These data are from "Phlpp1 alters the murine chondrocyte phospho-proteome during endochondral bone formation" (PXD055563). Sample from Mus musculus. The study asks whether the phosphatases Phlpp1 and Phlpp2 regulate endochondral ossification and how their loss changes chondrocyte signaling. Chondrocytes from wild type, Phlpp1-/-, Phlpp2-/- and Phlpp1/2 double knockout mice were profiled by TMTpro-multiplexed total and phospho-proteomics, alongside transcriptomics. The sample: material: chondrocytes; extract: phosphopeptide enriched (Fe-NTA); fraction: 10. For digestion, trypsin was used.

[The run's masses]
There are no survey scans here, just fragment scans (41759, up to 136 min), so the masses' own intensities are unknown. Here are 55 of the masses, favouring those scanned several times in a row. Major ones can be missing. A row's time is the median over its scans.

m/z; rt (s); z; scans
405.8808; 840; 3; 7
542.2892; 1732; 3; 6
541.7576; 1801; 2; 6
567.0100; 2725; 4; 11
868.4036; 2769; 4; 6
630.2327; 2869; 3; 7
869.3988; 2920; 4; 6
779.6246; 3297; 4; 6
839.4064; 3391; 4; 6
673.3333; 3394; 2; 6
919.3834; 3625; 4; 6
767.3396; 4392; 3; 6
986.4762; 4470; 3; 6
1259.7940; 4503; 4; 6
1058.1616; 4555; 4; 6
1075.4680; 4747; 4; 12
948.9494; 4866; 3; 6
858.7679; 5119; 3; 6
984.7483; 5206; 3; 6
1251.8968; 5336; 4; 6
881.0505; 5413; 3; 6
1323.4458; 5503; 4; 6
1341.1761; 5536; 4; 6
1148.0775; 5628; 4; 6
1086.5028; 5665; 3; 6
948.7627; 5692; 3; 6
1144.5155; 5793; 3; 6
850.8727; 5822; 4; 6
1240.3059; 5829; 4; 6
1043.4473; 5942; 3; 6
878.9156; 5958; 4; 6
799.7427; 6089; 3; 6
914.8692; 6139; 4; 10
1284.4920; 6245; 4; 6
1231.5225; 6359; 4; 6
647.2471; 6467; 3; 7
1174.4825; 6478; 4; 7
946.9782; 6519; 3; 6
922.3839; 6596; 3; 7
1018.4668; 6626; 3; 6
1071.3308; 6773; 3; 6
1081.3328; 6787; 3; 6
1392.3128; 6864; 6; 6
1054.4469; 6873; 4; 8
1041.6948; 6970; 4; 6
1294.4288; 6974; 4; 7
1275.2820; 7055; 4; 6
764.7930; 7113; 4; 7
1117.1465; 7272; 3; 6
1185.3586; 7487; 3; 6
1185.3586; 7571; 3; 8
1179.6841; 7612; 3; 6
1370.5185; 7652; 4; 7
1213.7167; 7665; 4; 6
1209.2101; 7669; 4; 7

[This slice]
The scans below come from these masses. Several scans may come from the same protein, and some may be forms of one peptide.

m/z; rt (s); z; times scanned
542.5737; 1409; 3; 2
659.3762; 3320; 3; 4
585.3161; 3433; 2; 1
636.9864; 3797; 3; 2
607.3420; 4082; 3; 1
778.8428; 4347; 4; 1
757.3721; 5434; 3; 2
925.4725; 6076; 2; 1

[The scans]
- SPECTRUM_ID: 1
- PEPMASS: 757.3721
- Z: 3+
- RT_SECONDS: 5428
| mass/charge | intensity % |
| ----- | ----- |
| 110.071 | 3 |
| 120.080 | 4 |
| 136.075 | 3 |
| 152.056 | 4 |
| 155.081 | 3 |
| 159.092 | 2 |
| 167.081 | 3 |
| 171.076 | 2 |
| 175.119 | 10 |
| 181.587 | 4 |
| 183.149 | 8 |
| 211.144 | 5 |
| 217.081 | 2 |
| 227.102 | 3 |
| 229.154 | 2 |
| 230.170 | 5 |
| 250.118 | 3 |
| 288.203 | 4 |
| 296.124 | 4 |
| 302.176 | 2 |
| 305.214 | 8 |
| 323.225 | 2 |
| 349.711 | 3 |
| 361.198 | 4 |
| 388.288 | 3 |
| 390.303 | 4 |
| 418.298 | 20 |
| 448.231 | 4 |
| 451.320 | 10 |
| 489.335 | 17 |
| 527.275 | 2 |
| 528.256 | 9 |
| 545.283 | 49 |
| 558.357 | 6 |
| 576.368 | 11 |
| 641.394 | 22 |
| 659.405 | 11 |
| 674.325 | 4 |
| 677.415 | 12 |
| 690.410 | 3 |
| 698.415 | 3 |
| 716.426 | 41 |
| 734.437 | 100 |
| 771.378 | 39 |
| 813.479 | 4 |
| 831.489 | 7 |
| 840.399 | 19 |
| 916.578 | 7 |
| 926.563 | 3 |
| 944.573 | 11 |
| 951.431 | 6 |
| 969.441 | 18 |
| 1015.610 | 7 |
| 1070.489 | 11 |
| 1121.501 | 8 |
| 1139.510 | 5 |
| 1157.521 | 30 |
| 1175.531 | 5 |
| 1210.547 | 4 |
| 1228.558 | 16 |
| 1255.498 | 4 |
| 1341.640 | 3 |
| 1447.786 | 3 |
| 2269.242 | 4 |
Matched peaks: y1 +R = 175.12, y2 +W = 361.20, y3 +S = 448.23, y4 +P = 545.28, y5 +E = 674.33, y6 +P = 771.38, y10 = 1255.50, b1 +[TMTpro]-L = 418.30, b2 +A = 489.34, b3 +S = 576.37, b4 +T = 677.42, b5 +G = 734.44, b6 +P = 831.49, b7 +L = 944.57, b8 +A = 1015.61, y4-H2O = 527.28, y4-NH3 = 528.26, y7-H3PO4 = 840.40, y8-H3PO4 = 969.44, y9-H3PO4 = 1070.49, y10-H3PO4 = 1157.52, y11-H3PO4 = 1228.56, y12-H3PO4 = 1341.64, b3-H2O = 558.36, b4-H2O = 659.41, b5-H2O = 716.43, b6-H2O = 813.48, b7-H2O = 926.56, a1 = 390.30, a7 = 916.58, internal GP = 155.08, internal PL-CO = 183.15, internal PL = 211.14, internal PE = 227.10, Imm-W = 159.09, tag ion = 305.21
Sequence: [TMTpro]-LASTGPLASTES[Phospho]PEPSWR, 0.99
Protein: Tensin-2 (Tns2, Q8CGB6)

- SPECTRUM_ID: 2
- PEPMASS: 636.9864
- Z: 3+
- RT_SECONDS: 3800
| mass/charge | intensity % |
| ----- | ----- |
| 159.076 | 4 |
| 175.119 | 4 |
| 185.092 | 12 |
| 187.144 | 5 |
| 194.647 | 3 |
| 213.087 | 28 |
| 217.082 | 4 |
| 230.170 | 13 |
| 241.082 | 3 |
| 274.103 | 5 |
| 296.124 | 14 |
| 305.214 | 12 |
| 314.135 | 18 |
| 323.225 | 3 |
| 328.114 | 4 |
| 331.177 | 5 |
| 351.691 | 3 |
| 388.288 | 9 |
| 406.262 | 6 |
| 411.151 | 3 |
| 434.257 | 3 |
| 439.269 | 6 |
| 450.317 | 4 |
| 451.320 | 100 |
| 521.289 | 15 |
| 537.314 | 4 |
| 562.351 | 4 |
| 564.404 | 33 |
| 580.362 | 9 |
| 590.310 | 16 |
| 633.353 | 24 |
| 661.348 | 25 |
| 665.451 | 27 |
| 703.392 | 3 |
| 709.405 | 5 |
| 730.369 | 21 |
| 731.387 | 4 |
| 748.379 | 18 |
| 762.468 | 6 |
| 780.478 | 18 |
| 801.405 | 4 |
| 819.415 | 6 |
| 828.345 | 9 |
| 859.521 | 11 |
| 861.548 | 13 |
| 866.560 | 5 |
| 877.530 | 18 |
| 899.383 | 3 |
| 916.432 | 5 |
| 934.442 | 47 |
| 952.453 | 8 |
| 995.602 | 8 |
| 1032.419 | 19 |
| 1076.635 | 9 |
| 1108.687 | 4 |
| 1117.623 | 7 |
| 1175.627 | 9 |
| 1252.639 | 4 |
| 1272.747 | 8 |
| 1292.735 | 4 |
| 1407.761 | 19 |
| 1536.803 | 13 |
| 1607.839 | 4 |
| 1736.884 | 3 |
Matched peaks: y1 +K[TMTpro] = 451.32, y2 +L = 564.40, y3 +T = 665.45, y4 +D = 780.48, y5 +P = 877.53, y5²⁺ = 439.27, b1 +[TMTpro]-T = 406.26, b2 +D = 521.29, b7 = 1032.42, y4-H2O = 762.47, y5-H2O = 859.52, b3-H3PO4 = 590.31, b4-H3PO4 = 661.35, b5-H3PO4 = 748.38, b5-H2O = 828.35, b6-H3PO4 = 819.42, b6-H2O = 899.38, b7-H3PO4 = 934.44, internal AS = 159.08, internal DP-CO = 185.09, internal DP = 213.09, internal DT = 217.08, internal SAD = 274.10, internal PDT-H2O = 296.12, internal PDT = 314.14, internal DPD = 328.11, tag ion = 305.21
Sequence: [TMTpro]-TDS[Phospho]ASADPDTLK[TMTpro], 0.99
Protein: Serine/threonine-protein kinase SMG1 (Smg1, Q8BKX6)

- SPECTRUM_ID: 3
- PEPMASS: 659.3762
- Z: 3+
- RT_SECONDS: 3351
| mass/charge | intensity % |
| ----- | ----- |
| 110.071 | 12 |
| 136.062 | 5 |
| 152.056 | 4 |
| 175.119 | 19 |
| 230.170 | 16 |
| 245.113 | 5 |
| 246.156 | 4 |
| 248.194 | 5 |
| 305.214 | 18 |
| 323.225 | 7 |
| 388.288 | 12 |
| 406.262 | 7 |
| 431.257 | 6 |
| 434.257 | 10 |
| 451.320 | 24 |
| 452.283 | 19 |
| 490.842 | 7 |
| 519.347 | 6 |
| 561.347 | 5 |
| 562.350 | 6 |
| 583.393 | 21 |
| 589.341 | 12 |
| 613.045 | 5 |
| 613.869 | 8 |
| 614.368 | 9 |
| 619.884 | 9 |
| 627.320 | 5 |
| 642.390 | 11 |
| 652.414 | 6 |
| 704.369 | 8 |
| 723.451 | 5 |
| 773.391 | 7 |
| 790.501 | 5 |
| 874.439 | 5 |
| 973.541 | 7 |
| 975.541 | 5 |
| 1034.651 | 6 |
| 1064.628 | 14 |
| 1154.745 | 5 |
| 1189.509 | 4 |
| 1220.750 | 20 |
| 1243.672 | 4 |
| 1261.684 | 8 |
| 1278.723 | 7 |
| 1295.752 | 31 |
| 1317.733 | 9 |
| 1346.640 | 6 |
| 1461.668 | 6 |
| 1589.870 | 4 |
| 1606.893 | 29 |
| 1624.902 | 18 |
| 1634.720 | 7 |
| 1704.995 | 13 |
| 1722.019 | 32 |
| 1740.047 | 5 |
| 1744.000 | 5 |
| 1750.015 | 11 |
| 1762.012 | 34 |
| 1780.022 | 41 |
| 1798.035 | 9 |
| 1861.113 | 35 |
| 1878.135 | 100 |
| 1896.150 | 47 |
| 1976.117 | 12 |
Matched peaks: y1 +R = 175.12, y5 = 583.39, b8²⁺ = 613.87, b11 +S[Phospho]PV = 1589.87, y6-H3PO4 = 652.41, b9-H3PO4 = 1295.75, p = 1976.12, tag ion = 305.21, b8²⁺ 13C = 614.37
Sequence: [TMTpro]-RVPAVQRDS[Phospho]PVIVR, 0.90
Protein: Protein capicua homolog (Cic, Q924A2)

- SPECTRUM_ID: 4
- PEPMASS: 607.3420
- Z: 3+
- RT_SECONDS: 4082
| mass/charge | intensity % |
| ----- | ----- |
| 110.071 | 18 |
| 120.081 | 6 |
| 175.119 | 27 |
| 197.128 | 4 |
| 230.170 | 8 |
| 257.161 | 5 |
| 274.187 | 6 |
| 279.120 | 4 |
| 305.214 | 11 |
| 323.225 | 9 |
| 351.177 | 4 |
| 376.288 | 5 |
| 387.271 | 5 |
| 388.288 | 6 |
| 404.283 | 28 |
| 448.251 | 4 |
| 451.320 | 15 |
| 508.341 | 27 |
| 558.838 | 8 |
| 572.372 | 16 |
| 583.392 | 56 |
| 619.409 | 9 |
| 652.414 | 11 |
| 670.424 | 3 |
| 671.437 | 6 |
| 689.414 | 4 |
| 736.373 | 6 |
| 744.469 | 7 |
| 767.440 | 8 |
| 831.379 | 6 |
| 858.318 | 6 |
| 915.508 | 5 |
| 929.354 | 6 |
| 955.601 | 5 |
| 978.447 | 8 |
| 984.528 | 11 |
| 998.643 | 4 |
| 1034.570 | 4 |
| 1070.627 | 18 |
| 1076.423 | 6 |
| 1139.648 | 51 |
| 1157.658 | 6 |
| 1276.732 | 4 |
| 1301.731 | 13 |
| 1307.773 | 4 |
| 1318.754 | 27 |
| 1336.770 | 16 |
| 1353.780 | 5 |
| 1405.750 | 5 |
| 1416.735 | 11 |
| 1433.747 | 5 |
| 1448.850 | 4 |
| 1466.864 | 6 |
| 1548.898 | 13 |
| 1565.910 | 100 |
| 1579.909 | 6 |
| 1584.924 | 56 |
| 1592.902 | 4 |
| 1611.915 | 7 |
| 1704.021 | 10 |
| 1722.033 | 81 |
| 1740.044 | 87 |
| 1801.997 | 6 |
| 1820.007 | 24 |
Against scan 3, this peptide measures about 156.10 Da lighter. Recurring here: scan 3's y1 and y5. Moved by the same mass: that scan's b11 to 1433.75 (b10 here).
Matched peaks: y1 +R = 175.12, y2 +V = 274.19, y3 +I = 387.27, y5 +PV = 583.39, y12 = 1416.74, b1 +[TMTpro]-V = 404.28, b3 +PA = 572.37, b4 +V = 671.44, b6 +QR = 955.60, b7 +D = 1070.63, b10 +S[Phospho]PV = 1433.75, y2-NH3 = 257.16, y6-H3PO4 = 652.41, y7-H3PO4 = 767.44, y12-H3PO4 = 1318.75, b8-H3PO4 = 1139.65, b11-H3PO4 = 1448.85, a1 = 376.29, a10 = 1405.75, p = 1820.01, tag ion = 305.21
Sequence: [TMTpro]-VPAVQRDS[Phospho]PVIVR, 0.99
Protein: Protein capicua homolog (Cic, Q924A2)

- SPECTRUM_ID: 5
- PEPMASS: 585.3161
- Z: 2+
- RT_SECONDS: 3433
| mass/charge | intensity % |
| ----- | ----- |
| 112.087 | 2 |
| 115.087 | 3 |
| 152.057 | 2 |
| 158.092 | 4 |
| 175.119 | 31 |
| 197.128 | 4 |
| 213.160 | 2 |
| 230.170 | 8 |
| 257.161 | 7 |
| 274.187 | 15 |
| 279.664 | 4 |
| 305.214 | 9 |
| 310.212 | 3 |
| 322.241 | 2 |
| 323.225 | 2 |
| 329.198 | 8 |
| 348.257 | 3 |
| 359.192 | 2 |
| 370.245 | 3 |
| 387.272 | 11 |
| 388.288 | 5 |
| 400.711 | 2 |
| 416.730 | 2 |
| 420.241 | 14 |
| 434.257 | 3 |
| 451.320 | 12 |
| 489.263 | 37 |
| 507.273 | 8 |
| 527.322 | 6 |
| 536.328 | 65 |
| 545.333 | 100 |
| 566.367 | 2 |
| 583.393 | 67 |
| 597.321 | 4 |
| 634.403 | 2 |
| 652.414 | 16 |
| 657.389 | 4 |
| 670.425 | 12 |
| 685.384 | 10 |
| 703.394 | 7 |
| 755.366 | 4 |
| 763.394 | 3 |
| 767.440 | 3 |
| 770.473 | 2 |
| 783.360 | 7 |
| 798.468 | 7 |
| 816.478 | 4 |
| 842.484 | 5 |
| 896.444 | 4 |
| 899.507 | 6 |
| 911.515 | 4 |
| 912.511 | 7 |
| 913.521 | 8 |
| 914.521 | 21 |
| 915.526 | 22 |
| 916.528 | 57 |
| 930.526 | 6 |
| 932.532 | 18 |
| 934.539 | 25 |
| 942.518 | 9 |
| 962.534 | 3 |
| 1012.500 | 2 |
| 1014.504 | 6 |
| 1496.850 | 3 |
Against scan 4, the neutral mass is about 650.39 Da lighter. Recurring here: scan 4's y1, y2, y3 and y5. Moved by the same mass: that scan's b7 to 420.24 (b1 here), b10 to 783.36 (b4 here).
Matched peaks: y1 +R = 175.12, y2 +V = 274.19, y3 +I = 387.27, y5 +PV = 583.39, b1 +[TMTpro]-D = 420.24, b4 +S[Phospho]PV = 783.36, b5 +I = 896.44, y1-NH3 = 158.09, y2-NH3 = 257.16, y3-NH3 = 370.25, y5-NH3 = 566.37, y6-H3PO4 = 652.41, b2-H3PO4 = 489.26, b4-H3PO4 = 685.38, b5-H3PO4 = 798.47, a4 = 755.37, p-H3PO4²⁺ = 536.33, internal PV = 197.13, internal VI = 213.16, internal PVI = 310.21, Imm-R-NH3 = 112.09, tag ion = 305.21
Sequence: [TMTpro]-DS[Phospho]PVIVR, 0.99
Protein: Protein capicua homolog (Cic, Q924A2)

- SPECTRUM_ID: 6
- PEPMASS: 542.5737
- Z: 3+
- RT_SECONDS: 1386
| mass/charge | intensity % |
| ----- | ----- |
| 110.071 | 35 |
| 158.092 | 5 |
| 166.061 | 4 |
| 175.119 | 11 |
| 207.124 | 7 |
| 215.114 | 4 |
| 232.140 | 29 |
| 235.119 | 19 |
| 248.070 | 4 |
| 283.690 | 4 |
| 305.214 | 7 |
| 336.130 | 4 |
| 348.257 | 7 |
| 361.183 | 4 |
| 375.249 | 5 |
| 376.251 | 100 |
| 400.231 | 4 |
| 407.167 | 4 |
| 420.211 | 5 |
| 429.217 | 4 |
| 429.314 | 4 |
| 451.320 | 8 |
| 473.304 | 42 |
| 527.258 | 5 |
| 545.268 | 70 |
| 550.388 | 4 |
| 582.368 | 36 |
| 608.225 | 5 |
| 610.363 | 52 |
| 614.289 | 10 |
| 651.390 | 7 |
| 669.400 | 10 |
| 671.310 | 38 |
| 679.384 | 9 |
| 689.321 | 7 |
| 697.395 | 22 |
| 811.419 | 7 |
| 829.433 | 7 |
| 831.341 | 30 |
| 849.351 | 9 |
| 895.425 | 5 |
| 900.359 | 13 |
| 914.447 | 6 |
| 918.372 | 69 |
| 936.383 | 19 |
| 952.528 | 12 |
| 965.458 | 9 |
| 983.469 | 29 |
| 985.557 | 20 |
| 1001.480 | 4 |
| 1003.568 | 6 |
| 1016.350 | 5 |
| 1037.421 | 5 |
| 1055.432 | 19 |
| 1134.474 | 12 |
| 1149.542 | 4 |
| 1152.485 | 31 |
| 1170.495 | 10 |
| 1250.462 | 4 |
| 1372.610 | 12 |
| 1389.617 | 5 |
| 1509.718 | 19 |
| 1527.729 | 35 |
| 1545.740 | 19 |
Matched peaks: y1 +R = 175.12, y2 +G = 232.14, y3 +E = 361.18, y5 +PS = 545.27, y9 = 1016.35, y11 +PH = 1250.46, b1 +[TMTpro]-A = 376.25, b2 +P = 473.30, b3 +H = 610.36, b4 +S = 697.40, b5²⁺ +C[Carbamidomethyl] = 429.22, b6 +G = 914.45, y1-NH3 = 158.09, y2-NH3 = 215.11, y5-H2O = 527.26, y6-H3PO4 = 614.29, y7-H3PO4 = 671.31, y8-H3PO4 = 831.34, y9-H3PO4 = 918.37, y10-H3PO4 = 1055.43, y11-H3PO4 = 1152.49, b4-H2O = 679.38, b5-H2O²⁺ = 420.21, b7-H3PO4 = 983.47, a1 = 348.26, a3 = 582.37, a4 = 669.40, internal PH-CO = 207.12, internal PH = 235.12, internal SC[Carbamidomethyl] = 248.07, Imm-H = 110.07, tag ion = 305.21
Sequence: [TMTpro]-APHSC[Carbamidomethyl]GS[Phospho]PSEGR, 0.95
Protein: Tensin-2 (Tns2, Q8CGB6)

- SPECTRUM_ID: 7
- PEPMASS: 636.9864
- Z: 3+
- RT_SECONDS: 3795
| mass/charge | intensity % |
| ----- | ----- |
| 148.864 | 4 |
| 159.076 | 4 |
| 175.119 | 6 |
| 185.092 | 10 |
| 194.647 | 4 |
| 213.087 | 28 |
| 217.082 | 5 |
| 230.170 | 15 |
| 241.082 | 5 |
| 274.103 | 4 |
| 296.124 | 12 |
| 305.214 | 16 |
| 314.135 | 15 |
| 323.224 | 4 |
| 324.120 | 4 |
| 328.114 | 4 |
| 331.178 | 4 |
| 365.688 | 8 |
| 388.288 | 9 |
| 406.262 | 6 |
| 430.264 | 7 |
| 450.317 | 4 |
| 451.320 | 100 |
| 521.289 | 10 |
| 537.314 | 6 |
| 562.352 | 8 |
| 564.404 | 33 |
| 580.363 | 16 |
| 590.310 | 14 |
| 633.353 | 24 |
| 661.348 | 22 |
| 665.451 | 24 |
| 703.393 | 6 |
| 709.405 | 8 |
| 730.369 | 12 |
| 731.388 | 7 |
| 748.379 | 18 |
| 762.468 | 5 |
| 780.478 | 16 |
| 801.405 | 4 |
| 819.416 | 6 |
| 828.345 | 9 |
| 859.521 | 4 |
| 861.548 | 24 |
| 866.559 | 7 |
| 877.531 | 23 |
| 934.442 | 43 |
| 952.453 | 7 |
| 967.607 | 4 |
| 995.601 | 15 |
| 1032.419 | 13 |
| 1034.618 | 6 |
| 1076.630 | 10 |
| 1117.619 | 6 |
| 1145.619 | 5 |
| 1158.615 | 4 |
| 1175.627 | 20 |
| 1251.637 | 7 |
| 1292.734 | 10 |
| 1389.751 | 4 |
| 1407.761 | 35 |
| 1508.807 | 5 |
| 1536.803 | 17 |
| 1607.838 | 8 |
The same precursor as scan 2 and at about the same time. Shared peaks include that scan's b1, b2, b7, y1, y2, y3, y4 and y5.
Matched peaks: y1 +K[TMTpro] = 451.32, y2 +L = 564.40, y3 +T = 665.45, y4 +D = 780.48, y5 +P = 877.53, b1 +[TMTpro]-T = 406.26, b2 +D = 521.29, b7 = 1032.42, y4-H2O = 762.47, y5-H2O = 859.52, y5-H2O²⁺ = 430.26, b3-H3PO4 = 590.31, b4-H3PO4 = 661.35, b5-H3PO4 = 748.38, b5-H2O = 828.35, b6-H3PO4 = 819.42, b7-H3PO4 = 934.44, internal AS = 159.08, internal DP-CO = 185.09, internal DP = 213.09, internal DT = 217.08, internal SAD = 274.10, internal PDT-H2O = 296.12, internal PDT = 314.14, internal DPD = 328.11, tag ion = 305.21
Sequence: [TMTpro]-TDS[Phospho]ASADPDTLK[TMTpro], 0.99
Protein: Serine/threonine-protein kinase SMG1 (Smg1, Q8BKX6)

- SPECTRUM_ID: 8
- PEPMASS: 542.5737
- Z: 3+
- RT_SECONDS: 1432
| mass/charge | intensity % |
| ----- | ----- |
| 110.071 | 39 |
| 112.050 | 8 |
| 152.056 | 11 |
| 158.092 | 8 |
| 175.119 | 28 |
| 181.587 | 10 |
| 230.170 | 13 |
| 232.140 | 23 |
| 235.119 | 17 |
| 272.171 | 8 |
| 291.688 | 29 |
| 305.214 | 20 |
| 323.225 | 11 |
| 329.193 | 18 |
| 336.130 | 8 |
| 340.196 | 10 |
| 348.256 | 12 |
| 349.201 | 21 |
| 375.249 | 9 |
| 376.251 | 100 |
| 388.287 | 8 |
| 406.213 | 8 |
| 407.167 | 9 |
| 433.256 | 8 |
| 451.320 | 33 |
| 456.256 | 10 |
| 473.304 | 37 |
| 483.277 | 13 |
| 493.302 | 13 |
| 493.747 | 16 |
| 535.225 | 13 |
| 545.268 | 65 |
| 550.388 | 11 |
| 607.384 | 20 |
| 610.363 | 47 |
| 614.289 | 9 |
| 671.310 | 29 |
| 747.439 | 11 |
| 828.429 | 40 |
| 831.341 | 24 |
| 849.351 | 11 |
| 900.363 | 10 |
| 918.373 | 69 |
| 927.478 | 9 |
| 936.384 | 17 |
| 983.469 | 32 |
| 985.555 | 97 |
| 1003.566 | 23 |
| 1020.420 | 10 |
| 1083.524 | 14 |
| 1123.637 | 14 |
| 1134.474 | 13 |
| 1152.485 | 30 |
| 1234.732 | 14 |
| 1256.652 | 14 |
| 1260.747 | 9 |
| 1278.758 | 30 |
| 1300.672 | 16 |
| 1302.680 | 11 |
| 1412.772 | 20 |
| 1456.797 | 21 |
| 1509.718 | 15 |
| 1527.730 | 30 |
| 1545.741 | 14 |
Same precursor as scan 6. Recurring here: that scan's b1, b2, b3, y1, y2 and y5.
Matched peaks: y1 +R = 175.12, y2 +G = 232.14, y5 +PSE = 545.27, b1 +[TMTpro]-A = 376.25, b2 +P = 473.30, b3 +H = 610.36, b4²⁺ +S = 349.20, y1-NH3 = 158.09, y6-H3PO4 = 614.29, y7-H3PO4 = 671.31, y8-H3PO4 = 831.34, y9-H3PO4 = 918.37, y11-H3PO4 = 1152.49, b4-H2O²⁺ = 340.20, b7-H3PO4 = 983.47, a1 = 348.26, internal PH = 235.12, Imm-H = 110.07, tag ion = 305.21
Sequence: [TMTpro]-APHSC[Carbamidomethyl]GS[Phospho]PSEGR, 0.98
Protein: Tensin-2 (Tns2, Q8CGB6)

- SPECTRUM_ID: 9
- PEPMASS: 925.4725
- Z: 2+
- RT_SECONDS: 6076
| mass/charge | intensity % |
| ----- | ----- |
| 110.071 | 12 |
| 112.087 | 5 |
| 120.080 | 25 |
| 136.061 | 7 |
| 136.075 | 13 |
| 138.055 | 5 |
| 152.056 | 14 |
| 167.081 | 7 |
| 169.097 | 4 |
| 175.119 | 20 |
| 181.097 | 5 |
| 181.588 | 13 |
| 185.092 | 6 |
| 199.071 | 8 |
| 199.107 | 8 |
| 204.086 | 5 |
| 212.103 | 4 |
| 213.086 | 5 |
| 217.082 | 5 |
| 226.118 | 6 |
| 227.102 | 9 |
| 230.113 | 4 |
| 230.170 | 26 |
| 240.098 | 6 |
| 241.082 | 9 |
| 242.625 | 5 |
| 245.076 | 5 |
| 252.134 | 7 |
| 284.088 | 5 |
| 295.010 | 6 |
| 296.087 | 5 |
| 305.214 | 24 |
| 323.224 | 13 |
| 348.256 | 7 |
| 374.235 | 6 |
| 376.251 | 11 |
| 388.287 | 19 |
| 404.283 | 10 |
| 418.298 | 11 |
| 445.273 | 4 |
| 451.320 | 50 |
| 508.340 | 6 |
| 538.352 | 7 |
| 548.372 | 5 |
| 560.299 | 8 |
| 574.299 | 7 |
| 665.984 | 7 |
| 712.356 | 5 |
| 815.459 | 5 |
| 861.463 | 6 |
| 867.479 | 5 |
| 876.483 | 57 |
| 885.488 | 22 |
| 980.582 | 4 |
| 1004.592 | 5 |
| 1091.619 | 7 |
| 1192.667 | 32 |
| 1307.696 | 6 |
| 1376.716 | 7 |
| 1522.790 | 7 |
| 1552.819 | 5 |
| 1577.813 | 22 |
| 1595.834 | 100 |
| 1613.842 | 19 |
Matched peaks: y1 +R = 175.12, y9 = 1004.59, y10 +S = 1091.62, y11 +T = 1192.67, y12 +D = 1307.70, b1 +[TMTpro]-A = 376.25, y13-H3PO4 = 1376.72, b2-H3PO4 = 445.27, b3-H3PO4 = 560.30, b6-H3PO4 = 861.46, a1 = 348.26, p-H3PO4²⁺ = 876.48, Imm-R-NH3 = 112.09, Imm-F = 120.08, tag ion = 305.21
Sequence: [TMTpro]-AS[Phospho]DTSLTQGIVAFR, 0.95
Protein: Serine/threonine-protein kinase SIK2 (Sik2, Q8CFH6)

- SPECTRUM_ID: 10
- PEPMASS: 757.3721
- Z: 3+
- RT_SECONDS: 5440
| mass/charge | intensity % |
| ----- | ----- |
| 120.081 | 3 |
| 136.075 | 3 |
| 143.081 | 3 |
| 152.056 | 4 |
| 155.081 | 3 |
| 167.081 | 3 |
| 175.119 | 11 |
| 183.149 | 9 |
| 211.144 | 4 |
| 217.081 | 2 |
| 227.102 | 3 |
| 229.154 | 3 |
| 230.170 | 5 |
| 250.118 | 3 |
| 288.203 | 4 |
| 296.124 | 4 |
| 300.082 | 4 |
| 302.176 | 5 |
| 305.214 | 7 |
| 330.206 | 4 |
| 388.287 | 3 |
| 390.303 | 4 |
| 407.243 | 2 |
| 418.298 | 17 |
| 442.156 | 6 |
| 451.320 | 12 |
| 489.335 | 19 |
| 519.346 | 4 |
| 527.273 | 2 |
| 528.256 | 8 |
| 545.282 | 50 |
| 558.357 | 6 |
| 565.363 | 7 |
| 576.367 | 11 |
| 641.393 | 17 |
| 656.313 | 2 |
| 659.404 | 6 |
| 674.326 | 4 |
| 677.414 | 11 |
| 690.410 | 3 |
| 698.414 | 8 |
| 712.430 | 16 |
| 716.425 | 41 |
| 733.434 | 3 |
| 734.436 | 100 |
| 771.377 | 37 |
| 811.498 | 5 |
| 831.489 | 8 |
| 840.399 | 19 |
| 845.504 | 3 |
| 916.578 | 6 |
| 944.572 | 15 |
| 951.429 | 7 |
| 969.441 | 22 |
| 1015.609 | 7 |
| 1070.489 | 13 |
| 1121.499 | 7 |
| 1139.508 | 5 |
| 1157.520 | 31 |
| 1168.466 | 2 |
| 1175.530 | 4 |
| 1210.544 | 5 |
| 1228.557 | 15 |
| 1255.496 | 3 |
Same precursor as scan 1 and at about the same time. Shared peaks include scan 1's b6, b7, b8, y1, y4, y5, y6 and y10.
Matched peaks: y1 +R = 175.12, y4 +PSW = 545.28, y5 +E = 674.33, y6 +P = 771.38, y9 +TES[Phospho] = 1168.47, y10 +S = 1255.50, b1 +[TMTpro]-L = 418.30, b2 +A = 489.34, b3 +S = 576.37, b4 +T = 677.41, b5 +G = 734.44, b6 +P = 831.49, b7 +L = 944.57, b8 +A = 1015.61, y4-H2O = 527.27, y4-NH3 = 528.26, y5-H2O = 656.31, y7-H3PO4 = 840.40, y8-H3PO4 = 969.44, y9-H3PO4 = 1070.49, y10-H3PO4 = 1157.52, y11-H3PO4 = 1228.56, b3-H2O = 558.36, b4-H2O = 659.40, b5-H2O = 716.43, a1 = 390.30, a7 = 916.58, internal GP = 155.08, internal PL-CO = 183.15, internal PL = 211.14, internal PE = 227.10, tag ion = 305.21
Sequence: [TMTpro]-LASTGPLASTES[Phospho]PEPSWR, 0.99
Protein: Tensin-2 (Tns2, Q8CGB6)

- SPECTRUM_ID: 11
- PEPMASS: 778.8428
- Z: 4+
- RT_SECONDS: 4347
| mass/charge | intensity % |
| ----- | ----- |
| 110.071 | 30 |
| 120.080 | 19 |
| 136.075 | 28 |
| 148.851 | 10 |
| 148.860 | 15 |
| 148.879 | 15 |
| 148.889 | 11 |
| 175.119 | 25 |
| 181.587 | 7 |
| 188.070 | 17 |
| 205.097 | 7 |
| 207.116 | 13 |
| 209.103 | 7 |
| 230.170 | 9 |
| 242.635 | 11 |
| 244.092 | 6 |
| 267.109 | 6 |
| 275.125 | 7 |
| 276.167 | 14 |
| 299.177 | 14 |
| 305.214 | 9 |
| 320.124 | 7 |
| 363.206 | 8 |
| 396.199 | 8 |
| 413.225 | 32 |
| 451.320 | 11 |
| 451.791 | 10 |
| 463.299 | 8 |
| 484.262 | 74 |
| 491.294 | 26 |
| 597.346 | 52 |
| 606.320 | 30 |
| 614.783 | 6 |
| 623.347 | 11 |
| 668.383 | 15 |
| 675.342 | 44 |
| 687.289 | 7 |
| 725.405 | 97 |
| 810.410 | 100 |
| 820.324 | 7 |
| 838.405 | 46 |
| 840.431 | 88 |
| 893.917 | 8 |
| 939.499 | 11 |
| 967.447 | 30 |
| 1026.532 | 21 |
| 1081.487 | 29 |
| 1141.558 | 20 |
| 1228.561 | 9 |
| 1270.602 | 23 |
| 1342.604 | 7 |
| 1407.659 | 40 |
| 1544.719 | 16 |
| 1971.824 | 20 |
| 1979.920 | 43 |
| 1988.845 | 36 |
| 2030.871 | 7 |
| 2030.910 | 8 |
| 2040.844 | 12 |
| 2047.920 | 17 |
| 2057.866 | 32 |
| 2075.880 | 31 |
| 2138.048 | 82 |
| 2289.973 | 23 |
Matched peaks: y1 +R = 175.12, y2 +T = 276.17, y3 +H = 413.23, y3²⁺ = 207.12, y4 +A = 484.26, y4²⁺ = 242.64, y5 +L = 597.35, y5²⁺ = 299.18, y6 +A = 668.38, y7 +G = 725.41, y7²⁺ = 363.21, y8 +D = 840.43, y9 +V = 939.50, y10 +S = 1026.53, y11 +D = 1141.56, y12 +E = 1270.60, y13 +H = 1407.66, y14 +H = 1544.72, y16²⁺ +NQ = 893.92, y17²⁺ +F = 967.45, y18 +N = 2047.92, b1 +[TMTpro]-W = 491.29, b2 +D = 606.32, y3-NH3 = 396.20, y18-NH3 = 2030.91, b3-H3PO4 = 675.34, b4-H3PO4 = 838.41, b6-H3PO4 = 1081.49, b7-H3PO4 = 1228.56, b8-H3PO4 = 1342.60, b13-H3PO4 = 1988.85, b14-H3PO4 = 2075.88, b16-H3PO4 = 2289.97, a1 = 463.30, internal AH = 209.10, internal EN = 244.09, internal HE = 267.11, internal HH = 275.13, Imm-H = 110.07, Imm-F = 120.08, Imm-Y = 136.08, tag ion = 305.21
Sequence: [TMTpro]-WDS[Phospho]YENFNQHHEDSVDGALAHTR, 0.99
Protein: Tensin-2 (Tns2, Q8CGB6)

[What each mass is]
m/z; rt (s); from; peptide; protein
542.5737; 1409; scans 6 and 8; [TMTpro]-APHSC[Carbamidomethyl]GS[Phospho]PSEGR; Tns2
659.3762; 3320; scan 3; [TMTpro]-RVPAVQRDS[Phospho]PVIVR; Cic
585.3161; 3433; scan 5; [TMTpro]-DS[Phospho]PVIVR; Cic
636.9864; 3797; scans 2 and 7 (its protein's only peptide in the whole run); [TMTpro]-TDS[Phospho]ASADPDTLK[TMTpro]; Smg1 (rests on one peptide)
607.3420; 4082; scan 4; [TMTpro]-VPAVQRDS[Phospho]PVIVR; Cic
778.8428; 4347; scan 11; [TMTpro]-WDS[Phospho]YENFNQHHEDSVDGALAHTR; Tns2
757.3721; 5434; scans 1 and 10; [TMTpro]-LASTGPLASTES[Phospho]PEPSWR; Tns2
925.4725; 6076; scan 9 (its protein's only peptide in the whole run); [TMTpro]-AS[Phospho]DTSLTQGIVAFR; Sik2 (rests on one peptide)

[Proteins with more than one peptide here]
- Scans 1, 6, 8, 10 and 11: 3 peptides of Tensin-2 (Tns2, Q8CGB6). These scans cover residues 453-475, 805-816 and 863-880 of its 1400 residues.
- Scans 3, 4 and 5: 3 peptides of Protein capicua homolog (Cic, Q924A2). These scans cover residues 799-812 of its 2510 residues.